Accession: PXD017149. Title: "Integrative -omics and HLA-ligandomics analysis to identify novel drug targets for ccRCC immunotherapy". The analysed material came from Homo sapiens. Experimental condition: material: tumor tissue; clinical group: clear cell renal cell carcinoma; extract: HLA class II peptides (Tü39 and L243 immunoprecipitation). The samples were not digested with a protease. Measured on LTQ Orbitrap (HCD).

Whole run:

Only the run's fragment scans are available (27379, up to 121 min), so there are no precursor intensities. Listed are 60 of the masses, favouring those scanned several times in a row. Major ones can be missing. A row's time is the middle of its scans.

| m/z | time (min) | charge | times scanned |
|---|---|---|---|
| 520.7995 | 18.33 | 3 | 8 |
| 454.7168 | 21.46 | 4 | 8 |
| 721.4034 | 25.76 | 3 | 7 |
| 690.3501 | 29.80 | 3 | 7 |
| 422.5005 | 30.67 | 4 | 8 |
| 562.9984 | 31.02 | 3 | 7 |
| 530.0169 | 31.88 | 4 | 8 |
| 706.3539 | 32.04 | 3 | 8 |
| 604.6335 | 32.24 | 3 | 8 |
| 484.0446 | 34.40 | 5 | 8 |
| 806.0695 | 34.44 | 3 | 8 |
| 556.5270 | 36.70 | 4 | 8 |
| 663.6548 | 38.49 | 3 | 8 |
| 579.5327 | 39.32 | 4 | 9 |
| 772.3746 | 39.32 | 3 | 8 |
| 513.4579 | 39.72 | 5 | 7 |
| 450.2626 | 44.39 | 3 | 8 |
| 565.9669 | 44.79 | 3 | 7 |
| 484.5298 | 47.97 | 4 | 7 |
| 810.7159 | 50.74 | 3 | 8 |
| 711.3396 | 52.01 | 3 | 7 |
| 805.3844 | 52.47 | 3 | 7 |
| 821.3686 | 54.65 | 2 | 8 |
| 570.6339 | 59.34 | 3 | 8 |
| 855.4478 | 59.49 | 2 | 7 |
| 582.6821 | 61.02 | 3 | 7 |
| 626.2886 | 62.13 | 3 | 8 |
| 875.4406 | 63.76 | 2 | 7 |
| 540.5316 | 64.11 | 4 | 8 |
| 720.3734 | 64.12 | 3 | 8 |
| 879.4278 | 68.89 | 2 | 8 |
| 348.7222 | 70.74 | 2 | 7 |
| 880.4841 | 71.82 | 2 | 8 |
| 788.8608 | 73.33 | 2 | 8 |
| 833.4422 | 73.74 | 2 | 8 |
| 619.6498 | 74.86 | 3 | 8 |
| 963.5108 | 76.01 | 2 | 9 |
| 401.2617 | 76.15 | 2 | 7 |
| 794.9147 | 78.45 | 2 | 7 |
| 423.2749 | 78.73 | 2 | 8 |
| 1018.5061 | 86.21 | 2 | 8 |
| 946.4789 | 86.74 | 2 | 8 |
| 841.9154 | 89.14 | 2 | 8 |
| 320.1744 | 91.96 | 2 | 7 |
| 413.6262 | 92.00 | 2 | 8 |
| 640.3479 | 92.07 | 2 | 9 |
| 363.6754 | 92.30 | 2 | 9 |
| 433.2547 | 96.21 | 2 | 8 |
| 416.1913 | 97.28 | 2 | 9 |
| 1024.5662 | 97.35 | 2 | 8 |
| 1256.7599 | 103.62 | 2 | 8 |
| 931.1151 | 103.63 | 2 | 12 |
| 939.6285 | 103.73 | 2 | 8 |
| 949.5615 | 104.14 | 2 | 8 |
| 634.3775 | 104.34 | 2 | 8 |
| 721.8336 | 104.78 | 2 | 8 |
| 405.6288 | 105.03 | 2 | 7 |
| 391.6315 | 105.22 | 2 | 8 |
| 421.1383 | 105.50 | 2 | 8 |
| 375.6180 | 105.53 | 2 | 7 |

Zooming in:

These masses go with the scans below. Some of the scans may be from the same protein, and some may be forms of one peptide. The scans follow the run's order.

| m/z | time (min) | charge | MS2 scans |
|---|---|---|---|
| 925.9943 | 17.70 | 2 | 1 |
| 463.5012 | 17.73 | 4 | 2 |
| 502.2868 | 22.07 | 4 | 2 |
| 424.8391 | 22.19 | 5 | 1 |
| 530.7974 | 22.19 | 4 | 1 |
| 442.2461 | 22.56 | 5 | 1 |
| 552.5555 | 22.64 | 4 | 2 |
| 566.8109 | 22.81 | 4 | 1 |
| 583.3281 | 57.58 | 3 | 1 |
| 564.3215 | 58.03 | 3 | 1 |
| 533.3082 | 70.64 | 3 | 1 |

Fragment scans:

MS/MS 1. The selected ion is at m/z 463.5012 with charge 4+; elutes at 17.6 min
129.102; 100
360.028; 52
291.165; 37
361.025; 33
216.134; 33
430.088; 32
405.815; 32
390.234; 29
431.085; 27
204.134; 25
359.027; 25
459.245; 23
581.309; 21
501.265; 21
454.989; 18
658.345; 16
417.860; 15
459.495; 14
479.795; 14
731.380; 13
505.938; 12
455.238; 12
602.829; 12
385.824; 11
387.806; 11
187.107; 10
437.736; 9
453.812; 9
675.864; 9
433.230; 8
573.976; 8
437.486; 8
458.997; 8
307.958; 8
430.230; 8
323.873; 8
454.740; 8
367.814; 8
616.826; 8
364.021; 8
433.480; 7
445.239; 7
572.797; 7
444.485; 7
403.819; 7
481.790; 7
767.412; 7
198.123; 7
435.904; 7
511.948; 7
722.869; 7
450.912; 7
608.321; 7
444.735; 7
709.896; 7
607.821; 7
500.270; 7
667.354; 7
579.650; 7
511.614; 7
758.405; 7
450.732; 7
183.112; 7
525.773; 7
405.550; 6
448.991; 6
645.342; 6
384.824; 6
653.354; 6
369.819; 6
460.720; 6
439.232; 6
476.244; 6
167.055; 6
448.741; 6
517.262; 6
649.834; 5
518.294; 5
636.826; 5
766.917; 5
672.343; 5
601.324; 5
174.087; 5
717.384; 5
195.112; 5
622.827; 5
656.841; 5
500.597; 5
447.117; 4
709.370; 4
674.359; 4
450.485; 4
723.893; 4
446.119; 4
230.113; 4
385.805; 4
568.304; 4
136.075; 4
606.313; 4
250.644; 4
Best match: NSNRYERLKATQVSKG - 99%
Protein: Gelsolin (GSN, P06396)
Peaks accounted for: 291.165 y3, 390.234 y4, 204.134 y2, 459.245 prec-NH3^4, 581.309 b9^2, 501.265 y5-NH3, 658.345 b11-H2O^2, 459.495 prec-NH3^4 13C, 731.380 b12^2, 187.107 y2-NH3, 458.997 prec-H2O^4, 616.826 b10^2, 445.239 b11^3, 572.797 b9-NH3^2, 722.869 b12-NH3^2, 608.321 b10-H2O^2 13C, 607.821 b10-H2O^2, 667.354 b11^2, 579.650 y15^3, 460.720 b7^2, 517.262 b8^2, 518.294 y5, 601.324 y6-H2O, 174.087 a2, 136.075 imm Y, 250.644 y5-H2O^2

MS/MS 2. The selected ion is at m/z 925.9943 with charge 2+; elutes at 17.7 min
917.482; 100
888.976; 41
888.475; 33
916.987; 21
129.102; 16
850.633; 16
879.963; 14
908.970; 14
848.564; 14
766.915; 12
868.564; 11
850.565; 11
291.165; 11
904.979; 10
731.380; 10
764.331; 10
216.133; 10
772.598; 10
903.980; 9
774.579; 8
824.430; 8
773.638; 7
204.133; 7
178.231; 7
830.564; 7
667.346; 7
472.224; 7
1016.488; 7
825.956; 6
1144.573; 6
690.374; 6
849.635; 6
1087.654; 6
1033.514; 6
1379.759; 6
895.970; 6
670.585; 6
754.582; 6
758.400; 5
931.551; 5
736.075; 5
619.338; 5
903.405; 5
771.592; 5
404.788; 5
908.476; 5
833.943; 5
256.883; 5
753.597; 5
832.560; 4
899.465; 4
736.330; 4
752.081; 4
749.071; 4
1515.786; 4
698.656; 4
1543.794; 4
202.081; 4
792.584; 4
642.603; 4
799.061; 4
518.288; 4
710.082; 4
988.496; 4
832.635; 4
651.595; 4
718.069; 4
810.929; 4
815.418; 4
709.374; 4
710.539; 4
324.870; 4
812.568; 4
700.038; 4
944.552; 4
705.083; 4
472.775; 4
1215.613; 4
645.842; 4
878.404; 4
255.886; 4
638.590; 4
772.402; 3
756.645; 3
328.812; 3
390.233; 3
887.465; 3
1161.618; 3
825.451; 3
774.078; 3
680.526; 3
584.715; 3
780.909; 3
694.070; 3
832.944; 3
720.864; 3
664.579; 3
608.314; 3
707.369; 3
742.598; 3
The same neutral mass as scan 1, in a different charge state and at about the same time. Recurring here: that scan's b11^2, b12^2, y2, y3, y4 and y5.
Best match: NSNRYERLKATQVSKG - 99%
Protein: Gelsolin (GSN, P06396)
Peaks accounted for: 917.482 prec-NH3^2, 888.976 b15^2 13C, 888.475 b15^2, 916.987 prec-H2O^2, 879.963 b15-NH3^2, 291.165 y3, 731.380 b12^2, 764.331 b6, 216.133 internal SK, 824.430 b14^2, 204.133 y2, 667.346 b11^2, 472.224 b4, 1016.488 b8-NH3, 825.956 y14^2 13C, 1144.573 b9-NH3, 690.374 y7, 1087.654 y10, 1033.514 b8, 1379.759 y12, 931.551 y9, 619.338 y6, 903.405 b7-NH3, 736.330 a6, 1543.794 b13-NH3, 202.081 b2, 518.288 y5, 815.418 b14-H2O^2, 1215.613 b10-NH3, 772.402 b13-NH3^2, 390.233 y4, 1161.618 b9, 825.451 y14^2, 780.909 b13^2, 608.314 b10-NH3^2

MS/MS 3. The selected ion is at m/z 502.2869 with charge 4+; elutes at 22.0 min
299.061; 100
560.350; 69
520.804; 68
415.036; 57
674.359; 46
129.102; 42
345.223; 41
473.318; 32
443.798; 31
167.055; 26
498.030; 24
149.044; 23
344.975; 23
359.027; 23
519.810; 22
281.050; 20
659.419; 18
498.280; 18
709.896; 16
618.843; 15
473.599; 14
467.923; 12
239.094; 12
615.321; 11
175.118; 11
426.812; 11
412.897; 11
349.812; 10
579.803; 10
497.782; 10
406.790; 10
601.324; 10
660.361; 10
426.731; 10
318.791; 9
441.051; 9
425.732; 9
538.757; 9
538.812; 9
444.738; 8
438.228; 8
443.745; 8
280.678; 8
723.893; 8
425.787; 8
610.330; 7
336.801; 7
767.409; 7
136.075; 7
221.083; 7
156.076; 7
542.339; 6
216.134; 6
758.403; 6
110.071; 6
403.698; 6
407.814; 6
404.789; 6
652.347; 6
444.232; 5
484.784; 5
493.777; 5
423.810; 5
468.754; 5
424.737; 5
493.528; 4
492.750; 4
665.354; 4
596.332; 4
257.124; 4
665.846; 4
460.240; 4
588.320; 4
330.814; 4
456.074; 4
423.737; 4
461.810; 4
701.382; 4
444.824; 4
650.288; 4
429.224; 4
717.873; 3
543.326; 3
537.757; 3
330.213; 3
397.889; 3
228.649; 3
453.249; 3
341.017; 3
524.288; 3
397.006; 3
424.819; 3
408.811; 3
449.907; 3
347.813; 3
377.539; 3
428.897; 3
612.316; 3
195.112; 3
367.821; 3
Best match: SNRYERLKATQVSKGIR - 99%
Protein: Gelsolin (GSN, P06396)
Peaks accounted for: 560.350 y5, 674.359 b11^2, 345.223 y3, 473.318 y4, 498.030 prec-NH3^4, 659.419 y6, 498.280 prec-NH3^4 13C, 175.118 y1, 497.782 prec-H2O^4, 601.324 b10-H2O^2, 280.678 y5^2, 723.893 b12^2, 610.330 b10^2, 767.409 b13^2, 136.075 imm Y, 542.339 y5-H2O, 758.403 b13-H2O^2, 403.698 b6^2, 665.354 b11-H2O^2, 665.846 b11-NH3^2, 460.240 b7^2, 650.288 b5, 543.326 y5-NH3, 330.213 y6^2, 228.649 y4-NH3^2, 524.288 b8^2, 449.907 b11^3

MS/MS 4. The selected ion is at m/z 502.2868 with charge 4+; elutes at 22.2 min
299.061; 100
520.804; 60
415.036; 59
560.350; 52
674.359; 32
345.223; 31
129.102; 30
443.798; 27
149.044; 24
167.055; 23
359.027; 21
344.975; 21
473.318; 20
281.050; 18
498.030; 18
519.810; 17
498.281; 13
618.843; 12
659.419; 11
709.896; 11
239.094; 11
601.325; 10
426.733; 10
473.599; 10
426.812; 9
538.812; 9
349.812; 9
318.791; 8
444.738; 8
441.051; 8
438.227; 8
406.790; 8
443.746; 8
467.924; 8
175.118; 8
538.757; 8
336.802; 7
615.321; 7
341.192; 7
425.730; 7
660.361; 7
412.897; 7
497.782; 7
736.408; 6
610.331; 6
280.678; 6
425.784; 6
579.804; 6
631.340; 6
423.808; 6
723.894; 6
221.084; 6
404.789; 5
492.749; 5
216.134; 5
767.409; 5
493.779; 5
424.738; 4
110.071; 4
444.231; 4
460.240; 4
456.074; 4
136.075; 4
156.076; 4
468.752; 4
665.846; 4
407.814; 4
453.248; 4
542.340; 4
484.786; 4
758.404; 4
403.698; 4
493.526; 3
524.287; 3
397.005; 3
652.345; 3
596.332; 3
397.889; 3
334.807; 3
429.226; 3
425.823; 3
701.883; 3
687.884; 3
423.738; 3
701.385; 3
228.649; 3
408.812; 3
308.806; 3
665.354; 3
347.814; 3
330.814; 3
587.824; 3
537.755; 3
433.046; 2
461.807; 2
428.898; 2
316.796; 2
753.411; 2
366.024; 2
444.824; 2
Same precursor as scan 3 and at about the same time. Shared peaks include that scan's b12^2, b13^2, y1, y3, y4, y5, y5^2 and y6.
Best match: SNRYERLKATQVSKGIR - 99%
Protein: Gelsolin (GSN, P06396)
Peaks accounted for: 560.350 y5, 674.359 b11^2, 345.223 y3, 473.318 y4, 498.030 prec-NH3^4, 498.281 prec-NH3^4 13C, 659.419 y6, 601.325 b10-H2O^2, 175.118 y1, 497.782 prec-H2O^4, 610.331 b10^2, 280.678 y5^2, 723.894 b12^2, 767.409 b13^2, 460.240 b7^2, 136.075 imm Y, 665.846 b11-NH3^2, 542.340 y5-H2O, 758.404 b13-H2O^2, 403.698 b6^2, 524.287 b8^2, 228.649 y4-NH3^2, 665.354 b11-H2O^2

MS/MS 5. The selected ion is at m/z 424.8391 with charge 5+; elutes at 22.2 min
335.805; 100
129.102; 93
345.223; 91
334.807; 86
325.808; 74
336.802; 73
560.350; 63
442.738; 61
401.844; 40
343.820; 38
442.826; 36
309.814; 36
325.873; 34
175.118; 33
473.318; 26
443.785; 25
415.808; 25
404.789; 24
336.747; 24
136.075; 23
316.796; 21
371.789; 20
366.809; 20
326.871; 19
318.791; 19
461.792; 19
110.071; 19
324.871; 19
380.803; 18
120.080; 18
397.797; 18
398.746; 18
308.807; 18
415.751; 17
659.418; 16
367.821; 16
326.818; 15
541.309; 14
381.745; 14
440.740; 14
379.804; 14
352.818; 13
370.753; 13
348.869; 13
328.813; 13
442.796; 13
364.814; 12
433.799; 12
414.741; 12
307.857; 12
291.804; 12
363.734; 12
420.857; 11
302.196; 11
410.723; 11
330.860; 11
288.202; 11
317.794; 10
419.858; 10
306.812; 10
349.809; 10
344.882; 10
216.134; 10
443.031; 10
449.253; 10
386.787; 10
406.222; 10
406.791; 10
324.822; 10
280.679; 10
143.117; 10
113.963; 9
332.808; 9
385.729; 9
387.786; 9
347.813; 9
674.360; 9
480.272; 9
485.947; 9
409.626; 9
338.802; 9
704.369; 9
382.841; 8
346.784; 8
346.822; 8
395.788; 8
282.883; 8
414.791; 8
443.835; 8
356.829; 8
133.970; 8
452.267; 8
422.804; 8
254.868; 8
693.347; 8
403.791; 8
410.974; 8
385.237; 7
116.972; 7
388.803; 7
Relative to scan 3, this peptide measures about 114.04 Da heavier. Recurring here: that scan's y1, y3, y4, y5, y5^2 and y6.
Best match: NSNRYERLKATQVSKGIR - 90%
Protein: Gelsolin (GSN, P06396)
Peaks accounted for: 345.223 y3, 560.350 y5, 175.118 y1, 473.318 y4, 136.075 imm Y, 659.418 y6, 288.202 y2, 280.679 y5^2, 385.729 y7-NH3^2, 385.237 y7-H2O^2

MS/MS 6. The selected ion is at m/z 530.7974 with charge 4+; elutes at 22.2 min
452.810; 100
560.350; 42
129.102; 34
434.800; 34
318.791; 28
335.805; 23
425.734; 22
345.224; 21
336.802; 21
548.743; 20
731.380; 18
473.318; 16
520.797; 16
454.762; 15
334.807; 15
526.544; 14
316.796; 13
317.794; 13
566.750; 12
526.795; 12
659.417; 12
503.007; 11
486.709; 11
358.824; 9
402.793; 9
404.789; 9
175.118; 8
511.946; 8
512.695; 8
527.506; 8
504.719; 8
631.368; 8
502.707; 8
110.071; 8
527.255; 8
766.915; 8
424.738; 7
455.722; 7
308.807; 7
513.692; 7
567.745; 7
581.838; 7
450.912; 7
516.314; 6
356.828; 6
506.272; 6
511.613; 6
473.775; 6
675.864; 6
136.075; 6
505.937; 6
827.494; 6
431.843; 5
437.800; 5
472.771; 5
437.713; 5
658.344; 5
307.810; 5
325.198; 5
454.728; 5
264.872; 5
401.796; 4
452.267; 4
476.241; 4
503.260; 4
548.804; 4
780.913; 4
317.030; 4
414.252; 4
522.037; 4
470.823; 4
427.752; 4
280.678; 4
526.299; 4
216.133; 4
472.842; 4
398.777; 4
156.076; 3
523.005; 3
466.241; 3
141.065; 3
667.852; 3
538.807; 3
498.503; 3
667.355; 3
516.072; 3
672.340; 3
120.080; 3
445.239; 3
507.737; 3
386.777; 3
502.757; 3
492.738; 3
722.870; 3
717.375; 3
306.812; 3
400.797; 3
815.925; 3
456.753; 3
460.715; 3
Same neutral mass as scan 5, in a different charge state and at about the same time. Shared peaks include that scan's y1, y3, y4, y5, y5^2 and y6.
Best match: NSNRYERLKATQVSKGIR - 90%
Protein: Gelsolin (GSN, P06396)
Peaks accounted for: 560.350 y5, 345.224 y3, 731.380 b12^2, 473.318 y4, 526.544 prec-NH3^4, 526.795 prec-NH3^4 13C, 659.417 y6, 175.118 y1, 136.075 imm Y, 658.344 b11-H2O^2, 780.913 b13^2, 280.678 y5^2, 667.852 b11^2 13C, 667.355 b11^2, 445.239 b11^3, 722.870 b12-NH3^2, 460.715 b7^2

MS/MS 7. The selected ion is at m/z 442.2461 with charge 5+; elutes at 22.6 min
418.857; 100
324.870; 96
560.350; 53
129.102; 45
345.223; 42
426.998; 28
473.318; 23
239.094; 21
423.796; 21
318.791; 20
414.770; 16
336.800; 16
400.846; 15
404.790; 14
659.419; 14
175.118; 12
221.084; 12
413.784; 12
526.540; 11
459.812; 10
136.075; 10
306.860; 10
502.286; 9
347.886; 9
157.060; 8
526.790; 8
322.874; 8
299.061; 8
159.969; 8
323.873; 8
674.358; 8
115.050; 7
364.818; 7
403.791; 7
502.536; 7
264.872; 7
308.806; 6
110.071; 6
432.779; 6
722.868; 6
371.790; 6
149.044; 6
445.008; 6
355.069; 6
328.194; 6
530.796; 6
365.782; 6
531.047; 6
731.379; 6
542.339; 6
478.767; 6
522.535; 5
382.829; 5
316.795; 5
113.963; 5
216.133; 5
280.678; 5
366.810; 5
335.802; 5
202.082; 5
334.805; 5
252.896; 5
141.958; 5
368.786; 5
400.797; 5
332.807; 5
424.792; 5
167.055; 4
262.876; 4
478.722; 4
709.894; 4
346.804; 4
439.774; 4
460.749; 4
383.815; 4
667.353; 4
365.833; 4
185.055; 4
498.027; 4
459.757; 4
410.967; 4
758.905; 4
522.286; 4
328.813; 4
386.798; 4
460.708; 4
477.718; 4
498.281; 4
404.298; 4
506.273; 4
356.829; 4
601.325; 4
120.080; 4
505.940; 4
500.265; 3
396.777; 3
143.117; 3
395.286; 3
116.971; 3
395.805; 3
Relative to scan 6, this peptide measures about 87.03 Da heavier. The peaks in common include scan 6's y1, y3, y4, y5, y5^2 and y6.
Best match: SNSNRYERLKATQVSKGIR - 90%
Protein: Gelsolin (GSN, P06396)
Peaks accounted for: 560.350 y5, 345.223 y3, 473.318 y4, 659.419 y6, 175.118 y1, 136.075 imm Y, 328.194 y3-NH3, 542.339 y5-H2O, 280.678 y5^2, 202.082 b2, 185.055 b2-NH3

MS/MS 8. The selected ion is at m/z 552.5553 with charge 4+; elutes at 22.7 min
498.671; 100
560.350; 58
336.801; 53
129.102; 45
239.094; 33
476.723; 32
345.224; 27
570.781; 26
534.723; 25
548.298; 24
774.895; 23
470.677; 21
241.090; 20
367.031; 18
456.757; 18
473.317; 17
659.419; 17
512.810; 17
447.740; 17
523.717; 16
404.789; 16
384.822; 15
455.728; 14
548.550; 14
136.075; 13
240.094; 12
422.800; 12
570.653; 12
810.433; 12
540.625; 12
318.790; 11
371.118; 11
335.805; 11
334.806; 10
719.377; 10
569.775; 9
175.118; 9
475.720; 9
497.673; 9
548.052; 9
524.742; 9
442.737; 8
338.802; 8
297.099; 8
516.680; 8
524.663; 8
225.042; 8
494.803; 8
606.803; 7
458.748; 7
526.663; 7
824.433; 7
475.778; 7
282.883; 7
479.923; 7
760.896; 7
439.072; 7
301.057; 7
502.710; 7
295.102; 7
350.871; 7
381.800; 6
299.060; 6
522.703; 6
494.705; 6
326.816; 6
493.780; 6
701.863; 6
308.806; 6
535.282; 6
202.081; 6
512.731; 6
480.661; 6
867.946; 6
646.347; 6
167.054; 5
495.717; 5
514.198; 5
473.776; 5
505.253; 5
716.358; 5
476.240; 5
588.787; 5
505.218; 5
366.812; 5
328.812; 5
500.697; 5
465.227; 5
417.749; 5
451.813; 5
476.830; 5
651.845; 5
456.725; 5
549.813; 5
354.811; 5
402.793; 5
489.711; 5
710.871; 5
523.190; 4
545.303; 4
The same neutral mass as scan 7, at another charge and at about the same time. The peaks in common include that scan's b2, y1, y3, y4, y5 and y6.
Best match: SNSNRYERLKATQVSKGIR - 90%
Protein: Gelsolin (GSN, P06396)
Peaks accounted for: 560.350 y5, 345.224 y3, 548.298 prec-NH3^4, 774.895 b13^2, 473.317 y4, 659.419 y6, 548.550 prec-NH3^4 13C, 136.075 imm Y, 175.118 y1, 548.052 prec-H2O^4, 824.433 b14^2, 701.863 b12-H2O^2, 202.081 b2, 867.946 b15^2, 495.717 b8-NH3^2, 710.871 b12^2

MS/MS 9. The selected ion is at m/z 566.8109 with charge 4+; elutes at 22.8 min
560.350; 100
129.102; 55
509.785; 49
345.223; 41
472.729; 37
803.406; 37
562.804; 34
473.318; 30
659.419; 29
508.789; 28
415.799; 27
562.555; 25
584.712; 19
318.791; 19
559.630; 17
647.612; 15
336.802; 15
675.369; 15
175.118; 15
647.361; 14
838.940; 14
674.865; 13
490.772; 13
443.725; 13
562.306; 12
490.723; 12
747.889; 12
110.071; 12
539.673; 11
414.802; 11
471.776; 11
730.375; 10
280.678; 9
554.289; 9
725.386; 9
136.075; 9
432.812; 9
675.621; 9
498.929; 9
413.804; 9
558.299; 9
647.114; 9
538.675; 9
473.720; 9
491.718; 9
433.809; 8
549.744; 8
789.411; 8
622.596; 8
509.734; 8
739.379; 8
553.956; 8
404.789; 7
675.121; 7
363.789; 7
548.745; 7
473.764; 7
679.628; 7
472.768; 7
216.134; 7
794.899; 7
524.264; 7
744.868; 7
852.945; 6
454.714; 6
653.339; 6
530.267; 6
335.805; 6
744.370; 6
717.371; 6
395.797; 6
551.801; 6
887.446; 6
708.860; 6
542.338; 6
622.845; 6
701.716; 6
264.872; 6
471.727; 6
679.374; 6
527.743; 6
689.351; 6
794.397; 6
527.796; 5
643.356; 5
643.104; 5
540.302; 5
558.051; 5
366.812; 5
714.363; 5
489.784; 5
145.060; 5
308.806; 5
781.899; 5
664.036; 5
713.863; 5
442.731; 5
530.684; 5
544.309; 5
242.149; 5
Against scan 7, the neutral mass is about 57.02 Da heavier. Shared peaks include that scan's y1, y3, y4, y5, y5^2 and y6.
Best match: GSNSNRYERLKATQVSKGIR - 90%
Protein: Gelsolin (GSN, P06396)
Peaks accounted for: 560.350 y5, 345.223 y3, 803.406 b14^2, 562.804 prec-NH3^4 13C, 473.318 y4, 659.419 y6, 562.555 prec-NH3^4, 175.118 y1, 562.306 prec-H2O^4, 730.375 b13-H2O^2, 280.678 y5^2, 136.075 imm Y, 739.379 b13^2, 794.899 b14-NH3^2, 852.945 b15^2, 653.339 b11^2, 887.446 b16-H2O^2, 542.338 y5-H2O, 794.397 b14-H2O^2, 145.060 b2

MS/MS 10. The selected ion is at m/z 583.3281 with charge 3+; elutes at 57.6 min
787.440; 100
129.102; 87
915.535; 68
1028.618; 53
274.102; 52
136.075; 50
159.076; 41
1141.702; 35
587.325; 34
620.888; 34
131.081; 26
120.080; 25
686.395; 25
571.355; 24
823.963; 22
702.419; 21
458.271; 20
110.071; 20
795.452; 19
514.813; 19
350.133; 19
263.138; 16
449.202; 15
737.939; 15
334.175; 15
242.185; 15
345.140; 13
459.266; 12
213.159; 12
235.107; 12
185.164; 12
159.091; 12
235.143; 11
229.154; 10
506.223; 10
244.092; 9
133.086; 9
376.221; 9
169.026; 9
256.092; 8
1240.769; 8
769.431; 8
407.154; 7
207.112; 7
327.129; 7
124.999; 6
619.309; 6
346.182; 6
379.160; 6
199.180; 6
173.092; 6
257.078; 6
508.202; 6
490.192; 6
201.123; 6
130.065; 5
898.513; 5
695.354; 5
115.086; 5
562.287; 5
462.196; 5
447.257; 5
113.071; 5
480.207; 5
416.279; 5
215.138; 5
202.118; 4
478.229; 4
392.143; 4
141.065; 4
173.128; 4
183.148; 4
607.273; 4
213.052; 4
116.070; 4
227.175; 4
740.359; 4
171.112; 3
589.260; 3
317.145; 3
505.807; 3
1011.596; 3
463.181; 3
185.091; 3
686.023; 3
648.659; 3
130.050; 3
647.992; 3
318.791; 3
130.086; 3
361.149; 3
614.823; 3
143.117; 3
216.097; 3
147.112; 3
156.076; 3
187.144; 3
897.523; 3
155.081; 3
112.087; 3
Best match: TGDAYVILKTVQLRNG - 99%
Protein: Gelsolin (GSN, P06396)
Peaks accounted for: 787.440 y7, 915.535 y8, 1028.618 y9, 274.102 b3, 136.075 imm Y, 159.076 b2, 1141.702 y10, 587.325 y5, 620.888 y11^2, 131.081 a2, 686.395 y6, 571.355 y10^2, 823.963 y15^2, 702.419 y12^2, 458.271 y8^2, 795.452 y14^2, 514.813 y9^2, 350.133 internal DAY, 263.138 internal YV, 449.202 internal DAYV, 737.939 y13^2, 334.175 internal AYV, 242.185 internal LK, 345.140 b4, 459.266 y4, 213.159 internal VI, 235.107 internal AY, 185.164 internal VI-CO, 235.143 internal YV-CO, 244.092 internal GDA, 376.221 internal YVI, 256.092 b3-H2O, 1240.769 y11, 769.431 y7-H2O, 407.154 internal GDAY, 207.112 internal AY-CO, 327.129 b4-H2O, 346.182 y3, 199.180 internal IL-CO, 508.202 b5, 490.192 b5-H2O, 201.123 internal TV, 898.513 y8-NH3, 447.257 internal AYVI, 480.207 a5, 141.065 b2-H2O, 173.128 internal TV-CO, 607.273 b6, 227.175 internal IL, 589.260 b6-H2O, 317.145 a4, 505.807 y9-H2O^2, 1011.596 y9-NH3, 897.523 y8-H2O, 112.087 imm R-NH3

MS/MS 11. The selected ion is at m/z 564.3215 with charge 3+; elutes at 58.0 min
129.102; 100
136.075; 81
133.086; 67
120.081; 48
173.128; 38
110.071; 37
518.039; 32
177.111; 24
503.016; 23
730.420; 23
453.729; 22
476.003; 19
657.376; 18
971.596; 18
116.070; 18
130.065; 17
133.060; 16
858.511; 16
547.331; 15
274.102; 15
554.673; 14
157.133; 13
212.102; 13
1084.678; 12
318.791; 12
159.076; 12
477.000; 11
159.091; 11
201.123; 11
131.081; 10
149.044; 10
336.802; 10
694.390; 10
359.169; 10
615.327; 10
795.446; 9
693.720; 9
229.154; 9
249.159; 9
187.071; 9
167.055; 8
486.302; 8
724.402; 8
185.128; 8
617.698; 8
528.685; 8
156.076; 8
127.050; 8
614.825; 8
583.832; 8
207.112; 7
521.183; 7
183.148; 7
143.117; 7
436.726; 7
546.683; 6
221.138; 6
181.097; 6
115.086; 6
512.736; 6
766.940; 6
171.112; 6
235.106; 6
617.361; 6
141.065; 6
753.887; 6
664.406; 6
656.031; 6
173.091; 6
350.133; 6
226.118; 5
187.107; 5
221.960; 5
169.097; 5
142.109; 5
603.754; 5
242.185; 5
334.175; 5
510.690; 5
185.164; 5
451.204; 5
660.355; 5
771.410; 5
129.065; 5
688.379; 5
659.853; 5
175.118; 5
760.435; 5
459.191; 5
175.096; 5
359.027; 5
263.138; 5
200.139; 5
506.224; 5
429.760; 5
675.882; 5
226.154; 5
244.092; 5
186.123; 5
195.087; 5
Against scan 10, this peptide measures about 57.02 Da lighter. Recurring here: scan 10's b2 and b3. Moved by the same mass, divided by the ion's charge: scan 10's y7 to 730.420 (y6 here), y8 to 858.511 (y7 here), y8^2 to 429.760 (y7^2 here), y9 to 971.596 (y8 here), y9^2 to 486.302 (y8^2 here).
Best match: TGDAYVILKTVQLRN - 99%
Protein: Gelsolin (GSN, P06396)
Peaks accounted for: 136.075 imm Y, 730.420 y6, 971.596 y8, 133.060 y1, 858.511 y7, 274.102 b3, 1084.678 y9, 159.076 b2, 131.081 a2, 795.446 y14^2, 486.302 y8^2, 766.940 y13^2, 141.065 b2-H2O, 429.760 y7^2

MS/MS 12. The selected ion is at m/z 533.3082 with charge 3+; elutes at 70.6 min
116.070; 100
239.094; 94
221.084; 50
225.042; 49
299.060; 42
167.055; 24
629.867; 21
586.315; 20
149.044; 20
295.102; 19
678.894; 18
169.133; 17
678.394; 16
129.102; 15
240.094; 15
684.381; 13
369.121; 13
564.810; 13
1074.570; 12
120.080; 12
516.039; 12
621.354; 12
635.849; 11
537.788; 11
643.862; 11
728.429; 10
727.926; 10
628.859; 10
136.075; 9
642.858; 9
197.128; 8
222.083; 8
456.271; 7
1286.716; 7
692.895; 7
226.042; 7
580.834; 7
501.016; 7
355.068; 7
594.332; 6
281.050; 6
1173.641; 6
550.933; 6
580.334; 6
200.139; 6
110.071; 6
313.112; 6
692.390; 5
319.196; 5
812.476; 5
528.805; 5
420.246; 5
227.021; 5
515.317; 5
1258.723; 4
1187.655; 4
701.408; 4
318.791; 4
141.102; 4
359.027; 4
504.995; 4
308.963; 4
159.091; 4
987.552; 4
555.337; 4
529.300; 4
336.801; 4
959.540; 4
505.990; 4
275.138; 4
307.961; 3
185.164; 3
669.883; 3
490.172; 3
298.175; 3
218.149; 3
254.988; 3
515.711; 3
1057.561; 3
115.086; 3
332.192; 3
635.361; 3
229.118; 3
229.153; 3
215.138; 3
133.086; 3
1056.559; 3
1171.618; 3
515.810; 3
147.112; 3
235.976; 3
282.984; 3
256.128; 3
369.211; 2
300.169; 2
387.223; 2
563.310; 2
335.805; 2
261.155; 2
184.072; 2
Best match: IWRVEKFDLVPVP - 99%
Protein: Gelsolin (GSN, P06396)
Peaks accounted for: 116.070 y1, 684.381 b5, 1074.570 b8, 120.080 imm F, 621.354 y6-H2O, 537.788 b8^2, 643.862 b10^2, 197.128 y2-H2O, 456.271 b3, 1286.716 b10, 692.895 b11^2 13C, 594.332 b9^2, 692.390 b11^2, 812.476 b6, 1258.723 a10, 1187.655 b9, 159.091 imm W, 555.337 b4, 959.540 b7, 1057.561 b8-H2O 13C, 215.138 y2, 1056.559 b8-H2O, 300.169 b2, 563.310 y10-NH3^2

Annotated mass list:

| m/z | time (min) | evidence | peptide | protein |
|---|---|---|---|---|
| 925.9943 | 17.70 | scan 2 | NSNRYERLKATQVSKG | GSN |
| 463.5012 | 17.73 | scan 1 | NSNRYERLKATQVSKG | GSN |
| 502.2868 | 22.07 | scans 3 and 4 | SNRYERLKATQVSKGIR | GSN |
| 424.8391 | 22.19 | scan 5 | NSNRYERLKATQVSKGIR | GSN |
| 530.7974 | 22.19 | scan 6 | NSNRYERLKATQVSKGIR | GSN |
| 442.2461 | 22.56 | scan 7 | SNSNRYERLKATQVSKGIR | GSN |
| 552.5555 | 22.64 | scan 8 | SNSNRYERLKATQVSKGIR | GSN |
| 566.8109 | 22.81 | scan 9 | GSNSNRYERLKATQVSKGIR | GSN |
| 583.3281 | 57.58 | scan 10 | TGDAYVILKTVQLRNG | GSN |
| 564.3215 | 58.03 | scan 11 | TGDAYVILKTVQLRN | GSN |
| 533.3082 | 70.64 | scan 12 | IWRVEKFDLVPVP | GSN |

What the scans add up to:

- Scans 1, 2, 3, 4, 5, 6, 7, 8, 9, 10, 11 and 12: 8 peptides of Gelsolin (GSN, P06396). These scans cover residues 70-82, 91-106 and 229-248 of its 782 residues.